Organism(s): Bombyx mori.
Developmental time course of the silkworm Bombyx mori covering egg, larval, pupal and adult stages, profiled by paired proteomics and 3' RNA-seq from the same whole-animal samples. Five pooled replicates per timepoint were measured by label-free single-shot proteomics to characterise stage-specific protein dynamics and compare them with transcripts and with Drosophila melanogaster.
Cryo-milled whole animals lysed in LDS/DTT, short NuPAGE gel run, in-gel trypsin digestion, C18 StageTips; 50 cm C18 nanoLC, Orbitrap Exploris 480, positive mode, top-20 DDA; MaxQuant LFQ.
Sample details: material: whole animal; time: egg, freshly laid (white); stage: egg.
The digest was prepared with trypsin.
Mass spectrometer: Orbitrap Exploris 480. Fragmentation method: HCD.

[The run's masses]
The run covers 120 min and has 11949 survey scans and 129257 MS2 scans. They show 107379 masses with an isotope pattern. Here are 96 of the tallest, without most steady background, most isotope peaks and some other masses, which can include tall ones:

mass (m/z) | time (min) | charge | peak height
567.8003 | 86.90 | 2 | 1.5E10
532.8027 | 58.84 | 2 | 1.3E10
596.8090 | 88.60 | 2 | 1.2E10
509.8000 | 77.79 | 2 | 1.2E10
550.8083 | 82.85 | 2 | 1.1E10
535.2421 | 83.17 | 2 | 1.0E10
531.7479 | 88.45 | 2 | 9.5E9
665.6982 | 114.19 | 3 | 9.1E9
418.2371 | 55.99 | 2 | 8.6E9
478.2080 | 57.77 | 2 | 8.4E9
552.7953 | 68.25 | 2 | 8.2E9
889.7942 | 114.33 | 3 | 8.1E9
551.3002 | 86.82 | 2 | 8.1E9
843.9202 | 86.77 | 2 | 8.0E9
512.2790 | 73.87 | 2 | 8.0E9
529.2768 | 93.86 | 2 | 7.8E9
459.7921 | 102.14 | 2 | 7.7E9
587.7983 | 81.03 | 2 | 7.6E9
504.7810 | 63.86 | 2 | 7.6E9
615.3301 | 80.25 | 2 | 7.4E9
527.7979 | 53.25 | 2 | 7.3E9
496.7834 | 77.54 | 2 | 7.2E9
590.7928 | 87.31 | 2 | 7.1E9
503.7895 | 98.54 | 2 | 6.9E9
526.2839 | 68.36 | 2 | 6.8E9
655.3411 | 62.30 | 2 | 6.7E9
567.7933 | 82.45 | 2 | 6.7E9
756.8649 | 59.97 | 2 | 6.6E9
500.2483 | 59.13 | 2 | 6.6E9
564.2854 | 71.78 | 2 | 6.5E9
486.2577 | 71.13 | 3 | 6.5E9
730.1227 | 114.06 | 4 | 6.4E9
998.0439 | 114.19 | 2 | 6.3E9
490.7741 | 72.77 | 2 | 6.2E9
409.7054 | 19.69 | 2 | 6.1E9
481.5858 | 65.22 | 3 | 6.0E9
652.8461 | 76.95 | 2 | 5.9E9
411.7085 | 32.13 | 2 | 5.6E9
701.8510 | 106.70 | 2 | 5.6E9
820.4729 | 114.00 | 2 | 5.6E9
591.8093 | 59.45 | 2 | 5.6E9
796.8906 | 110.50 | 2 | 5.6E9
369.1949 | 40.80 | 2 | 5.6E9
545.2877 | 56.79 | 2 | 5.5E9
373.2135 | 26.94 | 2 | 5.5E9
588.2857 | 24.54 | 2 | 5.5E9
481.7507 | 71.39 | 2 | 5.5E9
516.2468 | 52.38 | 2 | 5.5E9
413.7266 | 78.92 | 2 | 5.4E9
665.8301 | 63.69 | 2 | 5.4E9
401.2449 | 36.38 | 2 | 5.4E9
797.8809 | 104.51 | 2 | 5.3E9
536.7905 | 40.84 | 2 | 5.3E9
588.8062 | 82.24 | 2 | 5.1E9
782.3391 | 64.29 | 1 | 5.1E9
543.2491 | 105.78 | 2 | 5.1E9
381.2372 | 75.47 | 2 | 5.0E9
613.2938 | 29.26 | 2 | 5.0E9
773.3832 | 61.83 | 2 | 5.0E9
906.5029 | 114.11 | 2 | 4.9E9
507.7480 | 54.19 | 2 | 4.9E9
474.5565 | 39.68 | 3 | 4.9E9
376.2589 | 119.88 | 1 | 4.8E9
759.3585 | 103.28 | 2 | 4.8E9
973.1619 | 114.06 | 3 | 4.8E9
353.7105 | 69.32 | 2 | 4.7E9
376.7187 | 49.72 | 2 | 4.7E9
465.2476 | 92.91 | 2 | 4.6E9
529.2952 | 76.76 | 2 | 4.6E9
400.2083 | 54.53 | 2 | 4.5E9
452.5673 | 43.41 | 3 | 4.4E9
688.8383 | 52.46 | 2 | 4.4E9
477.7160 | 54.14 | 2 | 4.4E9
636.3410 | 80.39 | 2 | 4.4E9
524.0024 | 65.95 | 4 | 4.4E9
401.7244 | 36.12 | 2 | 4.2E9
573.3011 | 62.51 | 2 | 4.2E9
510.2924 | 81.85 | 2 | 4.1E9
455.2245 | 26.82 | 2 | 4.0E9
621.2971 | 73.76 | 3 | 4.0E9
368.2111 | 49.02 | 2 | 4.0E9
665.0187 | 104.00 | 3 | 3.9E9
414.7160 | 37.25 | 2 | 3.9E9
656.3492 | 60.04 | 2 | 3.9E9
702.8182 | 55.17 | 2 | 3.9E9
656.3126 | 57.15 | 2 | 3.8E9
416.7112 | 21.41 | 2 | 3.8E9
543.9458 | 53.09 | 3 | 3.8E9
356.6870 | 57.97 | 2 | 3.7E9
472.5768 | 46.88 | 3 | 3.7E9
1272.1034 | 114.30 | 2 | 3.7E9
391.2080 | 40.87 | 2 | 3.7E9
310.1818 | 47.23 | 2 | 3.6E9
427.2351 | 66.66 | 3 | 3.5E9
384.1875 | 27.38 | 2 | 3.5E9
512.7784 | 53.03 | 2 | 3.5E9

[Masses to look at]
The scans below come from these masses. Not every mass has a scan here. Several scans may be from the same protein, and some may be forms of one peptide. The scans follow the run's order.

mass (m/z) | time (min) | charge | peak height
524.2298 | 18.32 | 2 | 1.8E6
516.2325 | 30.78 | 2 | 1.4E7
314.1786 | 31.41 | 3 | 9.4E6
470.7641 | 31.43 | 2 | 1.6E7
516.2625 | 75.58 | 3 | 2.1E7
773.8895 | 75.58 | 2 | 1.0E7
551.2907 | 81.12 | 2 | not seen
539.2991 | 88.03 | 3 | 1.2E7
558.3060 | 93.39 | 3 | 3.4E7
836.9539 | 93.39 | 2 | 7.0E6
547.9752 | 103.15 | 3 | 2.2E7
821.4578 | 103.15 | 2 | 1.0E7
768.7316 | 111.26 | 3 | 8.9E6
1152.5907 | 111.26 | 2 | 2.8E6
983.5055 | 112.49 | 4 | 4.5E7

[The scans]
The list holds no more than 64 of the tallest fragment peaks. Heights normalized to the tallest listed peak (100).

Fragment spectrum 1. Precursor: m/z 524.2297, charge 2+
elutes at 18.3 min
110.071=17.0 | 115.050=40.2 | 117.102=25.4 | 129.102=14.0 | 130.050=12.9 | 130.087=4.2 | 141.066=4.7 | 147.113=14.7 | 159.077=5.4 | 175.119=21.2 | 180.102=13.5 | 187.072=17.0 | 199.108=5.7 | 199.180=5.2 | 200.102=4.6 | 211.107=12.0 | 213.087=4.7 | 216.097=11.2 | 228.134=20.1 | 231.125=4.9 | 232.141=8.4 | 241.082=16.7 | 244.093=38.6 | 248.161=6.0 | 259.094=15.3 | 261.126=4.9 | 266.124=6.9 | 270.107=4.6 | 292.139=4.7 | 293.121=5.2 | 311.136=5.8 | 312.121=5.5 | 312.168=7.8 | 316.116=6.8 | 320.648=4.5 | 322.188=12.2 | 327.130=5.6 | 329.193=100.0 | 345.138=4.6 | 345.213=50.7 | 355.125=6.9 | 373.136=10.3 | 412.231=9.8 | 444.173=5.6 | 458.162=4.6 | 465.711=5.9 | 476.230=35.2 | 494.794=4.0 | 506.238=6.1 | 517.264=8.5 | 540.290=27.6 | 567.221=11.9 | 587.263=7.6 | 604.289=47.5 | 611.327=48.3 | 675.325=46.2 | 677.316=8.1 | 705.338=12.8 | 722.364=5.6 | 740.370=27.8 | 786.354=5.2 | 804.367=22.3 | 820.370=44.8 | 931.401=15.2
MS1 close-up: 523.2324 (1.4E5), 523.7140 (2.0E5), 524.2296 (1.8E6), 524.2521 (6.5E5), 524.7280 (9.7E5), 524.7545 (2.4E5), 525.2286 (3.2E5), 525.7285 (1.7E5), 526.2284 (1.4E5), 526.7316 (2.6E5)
Fragment matches: {"175.12": "y1 +R", "232.14": "y2 +G", "329.19": "y3 +P", "476.23": "y4 +M[Oxidation]", "604.29": "y5 +Q", "675.33": "y6 +A", "804.37": "y7 +E", "115.05": "b2 +GG", "244.09": "b3 +E", "373.14": "b4 +E", "444.17": "b5 +A", "312.17": "y3-NH3", "412.23": "y4-CH4SO", "540.29": "y5-CH4SO", "587.26": "y5-NH3", "611.33": "y6-CH4SO", "740.37": "y7-CH4SO", "786.35": "y7-H2O", "355.13": "b4-H2O", "216.10": "a3", "345.14": "a4", "159.08": "int GE-CO", "187.07": "int GE", "200.10": "int AQ", "241.08": "int EE-H2O", "259.09": "int EE", "316.12": "int GEE"}
Assignment: GGEEAQM[Oxidation]PGR (very high)
From: T-complex protein 1 subunit eta (A0A8R2APR7)
Probably co-isolated: VQDTSGDPTK/2 at m/z 524.25, with y1 147.11, b2 228.13, y2 248.16, y3 345.21, y5 517.26, y7 705.34, y8 820.37

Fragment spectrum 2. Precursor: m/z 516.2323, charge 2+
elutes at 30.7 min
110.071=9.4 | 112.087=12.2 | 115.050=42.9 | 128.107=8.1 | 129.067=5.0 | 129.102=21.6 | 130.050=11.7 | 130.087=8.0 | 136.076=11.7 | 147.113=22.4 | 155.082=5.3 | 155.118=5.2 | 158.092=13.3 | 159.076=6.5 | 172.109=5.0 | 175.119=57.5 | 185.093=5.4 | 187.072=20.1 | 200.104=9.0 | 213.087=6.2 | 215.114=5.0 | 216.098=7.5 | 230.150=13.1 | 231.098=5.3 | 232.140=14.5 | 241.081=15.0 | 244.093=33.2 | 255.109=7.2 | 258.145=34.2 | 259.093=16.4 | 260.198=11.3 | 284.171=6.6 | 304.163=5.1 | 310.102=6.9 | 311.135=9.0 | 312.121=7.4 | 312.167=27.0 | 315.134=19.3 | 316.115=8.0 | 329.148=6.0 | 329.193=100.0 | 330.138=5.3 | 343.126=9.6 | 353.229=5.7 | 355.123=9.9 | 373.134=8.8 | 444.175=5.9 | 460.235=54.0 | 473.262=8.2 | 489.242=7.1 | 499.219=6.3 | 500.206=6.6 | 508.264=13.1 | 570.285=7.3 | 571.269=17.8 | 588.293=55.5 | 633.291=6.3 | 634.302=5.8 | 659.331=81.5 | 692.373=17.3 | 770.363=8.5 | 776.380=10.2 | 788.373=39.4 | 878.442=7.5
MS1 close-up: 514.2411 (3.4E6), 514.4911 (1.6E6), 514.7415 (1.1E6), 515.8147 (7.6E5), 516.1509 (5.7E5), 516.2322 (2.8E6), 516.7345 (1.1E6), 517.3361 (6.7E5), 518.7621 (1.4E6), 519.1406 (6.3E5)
Compared with scan 1, the neutral mass is about 15.99 Da lighter. The peaks in common include scan 1's b2, b3, b4, b5, y1, y2 and y3. Shifted by that mass: scan 1's y4 to 460.24, y5 to 588.29, y6 to 659.33, y7 to 788.37.
Fragment matches: {"175.12": "y1 +R", "232.14": "y2 +G", "329.19": "y3 +P", "460.24": "y4 +M", "588.29": "y5 +Q", "659.33": "y6 +A", "788.37": "y7 +E", "115.05": "b2 +GG", "244.09": "b3 +E", "373.13": "b4 +E", "444.18": "b5 +A", "158.09": "y1-NH3", "215.11": "y2-NH3", "312.17": "y3-NH3", "571.27": "y5-NH3", "770.36": "y7-H2O", "355.12": "b4-H2O", "216.10": "a3", "155.08": "int PG", "159.08": "int GE-CO", "172.11": "int AQ-CO", "187.07": "int GE", "200.10": "int AQ", "231.10": "int EE-CO", "241.08": "int EE-H2O", "259.09": "int EE", "311.14": "int EAQ-H2O", "316.12": "int GEE", "329.15": "int EAQ", "112.09": "imm(R-NH3)"}
Assignment: GGEEAQMPGR (very high)
From: T-complex protein 1 subunit eta (A0A8R2APR7)

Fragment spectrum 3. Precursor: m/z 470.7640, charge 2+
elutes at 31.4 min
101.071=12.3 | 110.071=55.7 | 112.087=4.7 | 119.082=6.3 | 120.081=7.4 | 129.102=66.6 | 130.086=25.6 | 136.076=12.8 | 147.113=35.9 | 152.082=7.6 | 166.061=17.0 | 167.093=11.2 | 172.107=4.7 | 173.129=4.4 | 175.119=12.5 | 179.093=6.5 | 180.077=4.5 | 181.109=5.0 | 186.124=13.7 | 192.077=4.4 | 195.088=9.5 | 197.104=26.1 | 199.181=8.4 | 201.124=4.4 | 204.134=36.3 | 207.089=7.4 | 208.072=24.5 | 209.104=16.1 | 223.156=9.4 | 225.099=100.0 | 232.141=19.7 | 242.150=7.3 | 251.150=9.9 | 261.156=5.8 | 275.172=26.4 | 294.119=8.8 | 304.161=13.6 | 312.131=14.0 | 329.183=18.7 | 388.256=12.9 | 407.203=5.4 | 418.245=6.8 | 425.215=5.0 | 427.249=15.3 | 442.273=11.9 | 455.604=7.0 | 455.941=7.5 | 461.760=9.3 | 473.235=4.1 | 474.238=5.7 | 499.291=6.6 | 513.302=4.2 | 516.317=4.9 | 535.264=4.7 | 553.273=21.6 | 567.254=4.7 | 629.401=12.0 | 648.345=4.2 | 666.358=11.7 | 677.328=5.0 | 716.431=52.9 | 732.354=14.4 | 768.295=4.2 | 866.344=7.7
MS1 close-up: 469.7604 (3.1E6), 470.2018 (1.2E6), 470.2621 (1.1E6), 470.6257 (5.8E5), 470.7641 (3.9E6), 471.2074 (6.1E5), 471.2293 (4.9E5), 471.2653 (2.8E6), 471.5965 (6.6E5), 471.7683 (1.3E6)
Fragment matches: {"147.11": "y1 +K", "204.13": "y2 +G", "275.17": "y3 +A", "388.26": "y4 +L", "516.32": "y5 +Q", "629.40": "y6 +L", "716.43": "y7 +S", "427.25": "y8++ +H", "225.10": "b2 +SH", "312.13": "b3 +S", "425.22": "b4 +L", "553.27": "b5 +Q", "666.36": "b6 +L", "129.10": "y1-H2O", "130.09": "y1-NH3", "186.12": "y2-H2O", "499.29": "y5-NH3", "418.25": "y8-H2O++", "207.09": "b2-H2O", "294.12": "b3-H2O", "407.20": "b4-H2O", "535.26": "b5-H2O", "648.35": "b6-H2O", "197.10": "a2", "461.76": "parent-H2O++", "173.13": "int SL-CO", "201.12": "int SL", "242.15": "int LQ", "329.18": "int SLQ", "101.07": "imm(Q)", "110.07": "imm(H)"}
Assignment: SHSLQLAGK (very high)
From: T-complex protein 1 subunit eta (A0A8R2APR7)

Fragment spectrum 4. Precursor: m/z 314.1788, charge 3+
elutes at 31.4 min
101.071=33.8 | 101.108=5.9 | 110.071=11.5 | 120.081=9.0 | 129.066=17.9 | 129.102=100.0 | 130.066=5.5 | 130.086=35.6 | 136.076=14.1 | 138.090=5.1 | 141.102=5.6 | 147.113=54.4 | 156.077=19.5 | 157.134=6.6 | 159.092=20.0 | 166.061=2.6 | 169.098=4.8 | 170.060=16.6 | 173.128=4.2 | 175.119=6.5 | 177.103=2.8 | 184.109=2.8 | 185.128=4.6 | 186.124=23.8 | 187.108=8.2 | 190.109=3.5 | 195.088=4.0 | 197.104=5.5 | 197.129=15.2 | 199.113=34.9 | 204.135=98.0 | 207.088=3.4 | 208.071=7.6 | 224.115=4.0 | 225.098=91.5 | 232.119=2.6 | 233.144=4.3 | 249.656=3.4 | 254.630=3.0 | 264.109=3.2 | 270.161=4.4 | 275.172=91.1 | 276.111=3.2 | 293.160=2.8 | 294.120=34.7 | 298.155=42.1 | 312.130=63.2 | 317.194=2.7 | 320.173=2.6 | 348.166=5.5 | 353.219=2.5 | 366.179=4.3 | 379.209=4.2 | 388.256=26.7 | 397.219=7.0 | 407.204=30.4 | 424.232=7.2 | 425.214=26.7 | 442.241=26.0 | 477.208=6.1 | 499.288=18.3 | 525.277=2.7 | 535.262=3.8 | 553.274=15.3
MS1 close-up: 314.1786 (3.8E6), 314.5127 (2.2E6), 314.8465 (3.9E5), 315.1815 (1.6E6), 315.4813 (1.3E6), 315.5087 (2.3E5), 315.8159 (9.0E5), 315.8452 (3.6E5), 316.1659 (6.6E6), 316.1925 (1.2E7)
The same neutral mass as scan 3, at another charge and at about the same time. Shared peaks include that scan's b2, b3, b4, b5, y1, y2, y3 and y4.
Fragment matches: {"147.11": "y1 +K", "204.14": "y2 +G", "275.17": "y3 +A", "138.09": "y3++", "388.26": "y4 +L", "225.10": "b2 +SH", "312.13": "b3 +S", "425.21": "b4 +L", "553.27": "b5 +Q", "129.10": "y1-H2O", "130.09": "y1-NH3", "186.12": "y2-H2O", "187.11": "y2-NH3", "499.29": "y5-NH3", "207.09": "b2-H2O", "294.12": "b3-H2O", "407.20": "b4-H2O", "535.26": "b5-H2O", "197.10": "a2", "397.22": "a4", "525.28": "a5", "129.07": "int AG", "157.13": "int LA-CO", "185.13": "int LA", "101.07": "imm(Q)", "101.11": "imm(K)", "110.07": "imm(H)"}
Assignment: SHSLQLAGK (very high)
From: T-complex protein 1 subunit eta (A0A8R2APR7)

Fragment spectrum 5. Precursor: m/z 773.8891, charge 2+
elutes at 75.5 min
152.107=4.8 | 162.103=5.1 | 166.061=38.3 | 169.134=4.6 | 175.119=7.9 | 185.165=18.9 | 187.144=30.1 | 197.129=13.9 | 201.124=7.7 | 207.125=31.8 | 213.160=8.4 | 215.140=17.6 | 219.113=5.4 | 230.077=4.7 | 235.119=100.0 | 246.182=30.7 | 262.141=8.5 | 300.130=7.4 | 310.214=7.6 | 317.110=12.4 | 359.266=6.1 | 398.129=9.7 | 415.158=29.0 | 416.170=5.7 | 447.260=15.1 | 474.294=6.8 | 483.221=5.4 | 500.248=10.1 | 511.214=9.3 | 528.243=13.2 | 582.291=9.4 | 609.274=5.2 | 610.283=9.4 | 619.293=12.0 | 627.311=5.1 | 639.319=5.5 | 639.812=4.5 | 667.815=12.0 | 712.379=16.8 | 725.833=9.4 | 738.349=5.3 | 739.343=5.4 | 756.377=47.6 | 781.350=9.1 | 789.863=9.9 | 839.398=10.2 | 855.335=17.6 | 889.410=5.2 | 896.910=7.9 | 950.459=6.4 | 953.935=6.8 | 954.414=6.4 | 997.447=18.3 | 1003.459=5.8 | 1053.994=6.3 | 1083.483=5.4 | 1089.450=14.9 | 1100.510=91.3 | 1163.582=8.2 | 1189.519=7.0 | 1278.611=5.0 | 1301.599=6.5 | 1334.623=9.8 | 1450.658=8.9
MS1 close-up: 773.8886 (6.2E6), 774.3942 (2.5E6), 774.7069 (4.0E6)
Fragment matches: {"246.18": "y2 +VK", "639.32": "y5 +FMD", "889.41": "y7 +SY", "1003.46": "y8 +N", "1100.51": "y9 +P", "619.29": "y10++ +H", "1334.62": "y11 +P", "667.82": "y11++", "213.16": "b2 +LV", "310.21": "b3 +P", "1301.60": "b11", "1083.48": "y9-NH3", "610.28": "y10-H2O++", "185.17": "a2"}
Assignment: LVPHPNSYFMDVK (very high)
From: 40S ribosomal protein S27 (RpS27, Q5UAL6)

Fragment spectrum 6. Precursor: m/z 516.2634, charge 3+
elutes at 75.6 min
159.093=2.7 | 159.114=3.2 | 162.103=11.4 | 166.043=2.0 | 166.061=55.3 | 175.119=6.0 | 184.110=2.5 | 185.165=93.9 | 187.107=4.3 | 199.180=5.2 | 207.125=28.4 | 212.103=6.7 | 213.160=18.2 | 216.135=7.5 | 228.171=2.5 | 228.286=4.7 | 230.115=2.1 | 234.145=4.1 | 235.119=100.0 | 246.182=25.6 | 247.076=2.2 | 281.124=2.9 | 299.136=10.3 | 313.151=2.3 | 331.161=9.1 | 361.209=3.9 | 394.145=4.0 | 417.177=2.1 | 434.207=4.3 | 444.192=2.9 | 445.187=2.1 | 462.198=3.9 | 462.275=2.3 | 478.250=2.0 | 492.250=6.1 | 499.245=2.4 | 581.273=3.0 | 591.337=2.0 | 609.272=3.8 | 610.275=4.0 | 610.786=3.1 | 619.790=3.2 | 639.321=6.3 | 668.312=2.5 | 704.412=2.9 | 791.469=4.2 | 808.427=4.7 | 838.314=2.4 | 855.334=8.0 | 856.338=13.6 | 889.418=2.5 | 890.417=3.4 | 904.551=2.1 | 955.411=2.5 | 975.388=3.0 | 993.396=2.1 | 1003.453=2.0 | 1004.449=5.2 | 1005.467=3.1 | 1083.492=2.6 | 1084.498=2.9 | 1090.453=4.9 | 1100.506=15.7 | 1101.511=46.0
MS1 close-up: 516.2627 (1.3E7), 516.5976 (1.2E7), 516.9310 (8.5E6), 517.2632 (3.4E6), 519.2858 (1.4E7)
Same neutral mass as scan 5, in a different charge state and at about the same time. Recurring here: scan 5's b2, y2, y5, y7, y8 and y9.
Fragment matches: {"246.18": "y2 +VK", "361.21": "y3 +D", "492.25": "y4 +M", "639.32": "y5 +F", "889.42": "y7 +SY", "1003.45": "y8 +N", "1100.51": "y9 +P", "213.16": "b2 +LV", "228.17": "y2-H2O", "1083.49": "y9-NH3", "610.28": "y10-H2O++", "610.79": "y10-NH3++", "185.17": "a2", "281.12": "int PNS-H2O", "299.14": "int PNS", "394.15": "int FMD", "462.20": "int PNSY", "609.27": "int PNSYF", "1084.50": "y9-NH3 iso1"}
Assignment: LVPHPNSYFMDVK (very high)
From: 40S ribosomal protein S27 (RpS27, Q5UAL6)

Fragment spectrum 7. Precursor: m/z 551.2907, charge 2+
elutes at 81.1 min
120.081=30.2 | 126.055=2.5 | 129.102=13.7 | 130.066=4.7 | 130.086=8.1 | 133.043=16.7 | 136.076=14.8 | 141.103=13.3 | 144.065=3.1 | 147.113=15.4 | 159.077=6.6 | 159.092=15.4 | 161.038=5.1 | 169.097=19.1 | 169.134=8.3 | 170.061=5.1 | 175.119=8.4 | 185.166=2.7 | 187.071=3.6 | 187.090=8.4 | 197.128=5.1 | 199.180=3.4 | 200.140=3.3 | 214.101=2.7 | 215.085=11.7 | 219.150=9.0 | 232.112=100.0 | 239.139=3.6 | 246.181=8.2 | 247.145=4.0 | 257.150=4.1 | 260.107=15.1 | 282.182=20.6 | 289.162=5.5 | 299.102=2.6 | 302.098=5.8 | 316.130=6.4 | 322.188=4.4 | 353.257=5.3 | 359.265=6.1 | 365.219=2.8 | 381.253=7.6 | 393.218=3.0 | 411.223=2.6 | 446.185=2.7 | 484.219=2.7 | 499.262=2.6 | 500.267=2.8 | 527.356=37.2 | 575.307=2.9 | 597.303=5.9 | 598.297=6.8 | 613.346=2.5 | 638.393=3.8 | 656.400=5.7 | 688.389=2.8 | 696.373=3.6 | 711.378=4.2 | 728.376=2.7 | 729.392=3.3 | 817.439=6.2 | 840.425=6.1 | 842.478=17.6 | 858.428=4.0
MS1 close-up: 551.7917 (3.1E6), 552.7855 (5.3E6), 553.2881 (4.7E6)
Fragment matches: {"147.11": "y1 +K", "246.18": "y2 +V", "359.27": "y3 +L", "527.36": "y5 +PA", "656.40": "y6 +E", "842.48": "y7 +W", "260.11": "b2 +C[Carbamidomethyl]V", "446.19": "b3 +W", "129.10": "y1-H2O", "130.09": "y1-NH3", "638.39": "y6-H2O", "133.04": "a1", "232.11": "a2", "141.10": "int PA-CO", "169.10": "int PA", "282.18": "int PAL", "316.13": "int WE", "381.25": "int PALV", "411.22": "int EPAL", "484.22": "int WEPA", "159.09": "imm(W)"}
Assignment: C[Carbamidomethyl]VWEPALVK (very high)
From: T-complex protein 1 subunit eta (A0A8R2APR7)

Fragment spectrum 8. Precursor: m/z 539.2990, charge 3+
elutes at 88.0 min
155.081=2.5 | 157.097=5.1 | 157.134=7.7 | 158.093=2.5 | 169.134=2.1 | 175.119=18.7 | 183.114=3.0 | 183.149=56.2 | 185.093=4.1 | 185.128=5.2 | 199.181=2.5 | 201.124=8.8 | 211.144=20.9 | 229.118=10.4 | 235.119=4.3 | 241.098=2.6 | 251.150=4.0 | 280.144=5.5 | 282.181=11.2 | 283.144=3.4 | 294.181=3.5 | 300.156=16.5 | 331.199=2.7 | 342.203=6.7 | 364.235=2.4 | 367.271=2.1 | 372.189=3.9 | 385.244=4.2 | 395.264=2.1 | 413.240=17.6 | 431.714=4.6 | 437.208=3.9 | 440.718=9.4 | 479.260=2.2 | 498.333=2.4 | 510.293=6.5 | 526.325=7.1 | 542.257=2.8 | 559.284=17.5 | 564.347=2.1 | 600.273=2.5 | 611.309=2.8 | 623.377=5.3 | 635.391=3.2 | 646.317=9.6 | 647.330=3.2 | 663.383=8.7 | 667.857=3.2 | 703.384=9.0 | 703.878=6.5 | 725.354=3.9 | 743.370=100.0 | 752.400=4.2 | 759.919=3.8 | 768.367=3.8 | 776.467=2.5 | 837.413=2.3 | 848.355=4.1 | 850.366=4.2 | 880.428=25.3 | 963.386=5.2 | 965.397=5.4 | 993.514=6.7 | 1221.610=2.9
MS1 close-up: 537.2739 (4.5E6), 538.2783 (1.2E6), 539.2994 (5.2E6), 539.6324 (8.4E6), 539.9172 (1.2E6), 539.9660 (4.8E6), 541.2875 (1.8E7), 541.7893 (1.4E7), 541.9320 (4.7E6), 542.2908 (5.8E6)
Fragment matches: {"175.12": "y1 +R", "559.28": "y5", "280.14": "y5++", "646.32": "y6 +S", "743.37": "y7 +P", "372.19": "y7++", "880.43": "y8 +H", "440.72": "y8++", "993.51": "y9 +L", "667.86": "y12++ +IDL", "759.92": "y14++ +LA", "211.14": "b2 +PL", "282.18": "b3 +A", "395.26": "b4 +I", "510.29": "b5 +D", "623.38": "b6 +L", "158.09": "y1-NH3", "542.26": "y5-NH3", "725.35": "y7-H2O", "431.71": "y8-H2O++", "183.15": "a2", "367.27": "a4", "157.10": "int PS-CO", "157.13": "int LA-CO", "185.09": "int PS", "185.13": "int LA", "201.12": "int ID-CO", "229.12": "int ID", "235.12": "int HP", "251.15": "int LH", "300.16": "int AID", "342.20": "int IDL", "364.24": "int LLH", "413.24": "int LAID", "479.26": "int DLLH"}
Assignment: PLAIDLLHPSPASER (very high)
From: 40S ribosomal protein S27 (RpS27, Q5UAL6)

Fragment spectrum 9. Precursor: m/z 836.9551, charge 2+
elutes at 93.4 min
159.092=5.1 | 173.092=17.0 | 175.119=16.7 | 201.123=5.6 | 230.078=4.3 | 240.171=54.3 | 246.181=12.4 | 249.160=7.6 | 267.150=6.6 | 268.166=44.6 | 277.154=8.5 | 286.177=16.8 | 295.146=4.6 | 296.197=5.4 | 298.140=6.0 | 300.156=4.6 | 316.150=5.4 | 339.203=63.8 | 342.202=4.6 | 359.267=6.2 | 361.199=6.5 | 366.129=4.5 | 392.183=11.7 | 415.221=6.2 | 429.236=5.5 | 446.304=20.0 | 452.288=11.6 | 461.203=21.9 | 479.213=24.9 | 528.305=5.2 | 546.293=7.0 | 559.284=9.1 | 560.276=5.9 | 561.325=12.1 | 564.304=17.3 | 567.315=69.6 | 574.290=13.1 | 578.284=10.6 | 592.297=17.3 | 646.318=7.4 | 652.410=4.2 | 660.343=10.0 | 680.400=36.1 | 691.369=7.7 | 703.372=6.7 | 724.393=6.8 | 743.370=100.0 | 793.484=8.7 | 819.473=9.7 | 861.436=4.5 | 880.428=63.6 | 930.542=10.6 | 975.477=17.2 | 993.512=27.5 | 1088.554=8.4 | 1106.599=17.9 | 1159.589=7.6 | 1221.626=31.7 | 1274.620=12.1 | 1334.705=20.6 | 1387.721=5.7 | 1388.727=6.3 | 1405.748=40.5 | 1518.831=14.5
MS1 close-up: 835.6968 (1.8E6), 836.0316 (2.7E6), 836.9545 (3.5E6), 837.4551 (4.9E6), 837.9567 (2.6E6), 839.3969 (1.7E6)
Against scan 8, this peptide measures about 57.02 Da heavier. Shared peaks include scan 8's y1, y5, y6, y7, y8 and y9. Shifted by that mass: scan 8's b2 to 268.17, b3 to 339.20, b4 to 452.29, b5 to 567.32, b6 to 680.40.
Fragment matches: {"175.12": "y1 +R", "559.28": "y5", "646.32": "y6 +S", "743.37": "y7 +P", "880.43": "y8 +H", "993.51": "y9 +L", "1106.60": "y10 +L", "1221.63": "y11 +D", "1334.71": "y12 +I", "1405.75": "y13 +A", "703.37": "y13++", "1518.83": "y14 +L", "268.17": "b2 +[Carbamidomethyl]-PL", "339.20": "b3 +A", "452.29": "b4 +I", "567.32": "b5 +D", "680.40": "b6 +L", "793.48": "b7 +L", "930.54": "b8 +H", "1388.73": "y13-NH3", "240.17": "a2", "300.16": "int AID", "342.20": "int IDL"}
Assignment: [Carbamidomethyl]-PLAIDLLHPSPASER (high)
From: 40S ribosomal protein S27 (RpS27, Q5UAL6)

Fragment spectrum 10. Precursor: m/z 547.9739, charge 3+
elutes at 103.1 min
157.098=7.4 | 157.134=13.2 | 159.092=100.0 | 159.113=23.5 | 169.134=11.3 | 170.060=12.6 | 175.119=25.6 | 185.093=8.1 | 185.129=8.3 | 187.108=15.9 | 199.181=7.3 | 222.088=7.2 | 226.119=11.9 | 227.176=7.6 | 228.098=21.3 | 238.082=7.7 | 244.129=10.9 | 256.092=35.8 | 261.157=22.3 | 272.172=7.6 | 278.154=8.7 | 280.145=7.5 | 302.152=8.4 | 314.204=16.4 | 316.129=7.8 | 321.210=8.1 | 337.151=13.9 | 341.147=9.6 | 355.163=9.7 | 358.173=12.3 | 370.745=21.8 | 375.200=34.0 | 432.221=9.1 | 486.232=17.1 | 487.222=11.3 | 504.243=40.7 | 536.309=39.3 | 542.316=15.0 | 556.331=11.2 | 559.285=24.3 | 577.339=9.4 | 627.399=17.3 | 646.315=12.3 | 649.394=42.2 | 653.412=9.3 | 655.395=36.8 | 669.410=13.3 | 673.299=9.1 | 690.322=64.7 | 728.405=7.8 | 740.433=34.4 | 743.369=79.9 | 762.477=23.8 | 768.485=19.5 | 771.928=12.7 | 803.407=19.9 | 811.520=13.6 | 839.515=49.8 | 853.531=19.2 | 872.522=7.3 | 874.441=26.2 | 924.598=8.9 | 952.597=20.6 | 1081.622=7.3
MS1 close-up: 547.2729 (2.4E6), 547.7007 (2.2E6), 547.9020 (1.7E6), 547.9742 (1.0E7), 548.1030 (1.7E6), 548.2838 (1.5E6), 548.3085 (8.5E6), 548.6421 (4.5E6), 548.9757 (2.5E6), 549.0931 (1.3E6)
Compared with scan 8, this peptide measures about 26.02 Da heavier. Shared peaks include that scan's y1, y5, y5++, y6 and y7. Shifted by that mass: scan 8's b5 to 536.31, b6 to 649.39.
Fragment matches: {"175.12": "y1 +R", "559.29": "y5", "280.15": "y5++", "646.32": "y6 +S", "743.37": "y7 +P", "536.31": "b5", "649.39": "b6 +L", "762.48": "b7 +L", "542.32": "b10++ +HPS"}
Assignment: [Delta:H(2)C(2)]-PLAIDLLHPSPASER (high)
From: 40S ribosomal protein S27 (RpS27, Q5UAL6)

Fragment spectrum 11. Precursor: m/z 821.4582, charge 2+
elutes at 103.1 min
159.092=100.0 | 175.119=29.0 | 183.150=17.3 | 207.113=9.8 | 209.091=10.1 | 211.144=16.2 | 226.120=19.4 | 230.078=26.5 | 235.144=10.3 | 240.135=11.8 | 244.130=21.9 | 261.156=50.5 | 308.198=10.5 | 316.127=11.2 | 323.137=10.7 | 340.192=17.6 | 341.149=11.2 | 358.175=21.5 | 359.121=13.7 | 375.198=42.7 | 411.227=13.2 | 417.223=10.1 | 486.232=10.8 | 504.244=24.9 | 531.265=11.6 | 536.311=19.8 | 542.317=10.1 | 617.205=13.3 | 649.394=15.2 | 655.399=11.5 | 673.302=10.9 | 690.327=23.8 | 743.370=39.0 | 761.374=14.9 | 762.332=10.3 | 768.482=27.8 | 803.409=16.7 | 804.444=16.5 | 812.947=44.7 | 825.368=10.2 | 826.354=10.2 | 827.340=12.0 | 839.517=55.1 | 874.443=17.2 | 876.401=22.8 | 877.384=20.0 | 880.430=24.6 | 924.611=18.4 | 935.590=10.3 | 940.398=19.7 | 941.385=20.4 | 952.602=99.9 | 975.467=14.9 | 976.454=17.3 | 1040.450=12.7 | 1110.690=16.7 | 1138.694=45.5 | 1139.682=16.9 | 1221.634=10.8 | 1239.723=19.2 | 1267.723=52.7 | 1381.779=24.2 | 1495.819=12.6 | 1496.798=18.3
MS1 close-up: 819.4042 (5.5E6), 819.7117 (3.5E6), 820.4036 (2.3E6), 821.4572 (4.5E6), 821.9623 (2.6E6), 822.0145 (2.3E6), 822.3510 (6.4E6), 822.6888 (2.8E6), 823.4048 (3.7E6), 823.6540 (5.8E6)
The same neutral mass and time as scan 10, whose b5, b6, b10++ and y7 recur. So this is probably the same peptide, though this scan can't settle it alone.
Fragment matches: none made
Assignment: none found

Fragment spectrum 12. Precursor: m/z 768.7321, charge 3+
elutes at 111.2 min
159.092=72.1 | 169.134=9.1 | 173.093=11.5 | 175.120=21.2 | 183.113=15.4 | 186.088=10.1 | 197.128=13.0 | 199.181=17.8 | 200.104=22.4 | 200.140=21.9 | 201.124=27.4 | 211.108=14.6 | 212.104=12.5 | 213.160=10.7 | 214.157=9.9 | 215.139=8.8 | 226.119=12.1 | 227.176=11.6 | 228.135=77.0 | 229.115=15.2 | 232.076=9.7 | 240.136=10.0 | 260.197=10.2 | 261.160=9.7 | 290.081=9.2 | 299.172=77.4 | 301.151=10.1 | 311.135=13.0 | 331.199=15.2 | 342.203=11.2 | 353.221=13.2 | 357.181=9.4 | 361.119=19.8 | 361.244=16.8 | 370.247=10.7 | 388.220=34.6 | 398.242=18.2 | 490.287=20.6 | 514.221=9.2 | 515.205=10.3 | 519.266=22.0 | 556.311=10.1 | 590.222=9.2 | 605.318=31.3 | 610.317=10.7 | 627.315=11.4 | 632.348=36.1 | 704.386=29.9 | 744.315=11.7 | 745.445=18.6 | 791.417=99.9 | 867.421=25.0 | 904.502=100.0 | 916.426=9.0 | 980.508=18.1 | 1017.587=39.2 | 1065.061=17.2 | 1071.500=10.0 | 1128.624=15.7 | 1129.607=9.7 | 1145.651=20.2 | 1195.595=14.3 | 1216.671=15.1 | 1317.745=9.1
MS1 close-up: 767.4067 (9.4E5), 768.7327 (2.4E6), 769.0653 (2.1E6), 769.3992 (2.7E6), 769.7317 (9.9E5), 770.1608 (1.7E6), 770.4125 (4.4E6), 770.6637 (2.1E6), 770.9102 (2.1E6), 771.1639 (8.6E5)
Fragment matches: {"260.20": "y2 +IK", "361.24": "y3 +T", "490.29": "y4 +E", "605.32": "y5 +D", "704.39": "y6 +V", "791.42": "y7 +S", "904.50": "y8 +L", "1017.59": "y9 +I", "1145.65": "y10 +Q", "1216.67": "y11 +A", "1317.75": "y12 +T", "228.14": "b2 +LN", "299.17": "b3 +A", "398.24": "b4 +V", "556.31": "b6 +SA", "916.43": "b9 +AC[Carbamidomethyl]E", "1128.62": "y10-NH3", "211.11": "b2-NH3", "610.32": "b7-NH3", "200.14": "a2", "370.25": "a4", "173.09": "int AT", "183.11": "int LS-H2O", "186.09": "int NA", "197.13": "int TI-H2O", "199.18": "int IL-CO", "200.10": "int AQ", "201.12": "int LS", "215.14": "int TI", "227.18": "int IL", "232.08": "int AC[Carbamidomethyl]", "290.08": "int C[Carbamidomethyl]E", "301.15": "int TAQ", "361.12": "int AC[Carbamidomethyl]E"}
Assignment: LNAVSAAC[Carbamidomethyl]EATAQILSVDETIK (very high)
From: T-complex protein 1 subunit eta (A0A8R2APR7)

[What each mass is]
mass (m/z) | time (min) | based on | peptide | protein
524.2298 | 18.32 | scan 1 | GGEEAQM[Oxidation]PGR | T-complex protein 1 subunit eta (A0A8R2APR7)
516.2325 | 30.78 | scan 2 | GGEEAQMPGR | T-complex protein 1 subunit eta (A0A8R2APR7)
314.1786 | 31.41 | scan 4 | SHSLQLAGK | T-complex protein 1 subunit eta (A0A8R2APR7)
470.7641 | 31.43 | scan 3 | SHSLQLAGK | T-complex protein 1 subunit eta (A0A8R2APR7)
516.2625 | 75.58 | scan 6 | LVPHPNSYFMDVK | RpS27
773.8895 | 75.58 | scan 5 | LVPHPNSYFMDVK | RpS27
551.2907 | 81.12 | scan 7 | C[Carbamidomethyl]VWEPALVK | T-complex protein 1 subunit eta (A0A8R2APR7)
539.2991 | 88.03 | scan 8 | PLAIDLLHPSPASER | RpS27
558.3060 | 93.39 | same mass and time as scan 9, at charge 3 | [Carbamidomethyl]-PLAIDLLHPSPASER | RpS27
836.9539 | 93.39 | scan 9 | [Carbamidomethyl]-PLAIDLLHPSPASER | RpS27
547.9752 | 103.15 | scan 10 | [Delta:H(2)C(2)]-PLAIDLLHPSPASER | RpS27
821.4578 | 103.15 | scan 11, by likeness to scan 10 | [Delta:H(2)C(2)]-PLAIDLLHPSPASER | RpS27
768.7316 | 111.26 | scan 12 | LNAVSAAC[Carbamidomethyl]EATAQILSVDETIK | T-complex protein 1 subunit eta (A0A8R2APR7)
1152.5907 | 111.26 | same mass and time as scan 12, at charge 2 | LNAVSAAC[Carbamidomethyl]EATAQILSVDETIK | T-complex protein 1 subunit eta (A0A8R2APR7)
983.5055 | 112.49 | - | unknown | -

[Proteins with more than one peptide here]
- Scans 1, 2, 3, 4, 7 and 12: 4 peptides of T-complex protein 1 subunit eta (A0A8R2APR7). These scans cover residues 422-430, 491-521 and 525-534 of its 542 residues.
- Scans 5, 6, 8, 9 and 10: 2 peptides of 40S ribosomal protein S27 (RpS27, Q5UAL6). These scans cover residues 2-16 and 24-36 of its 84 residues.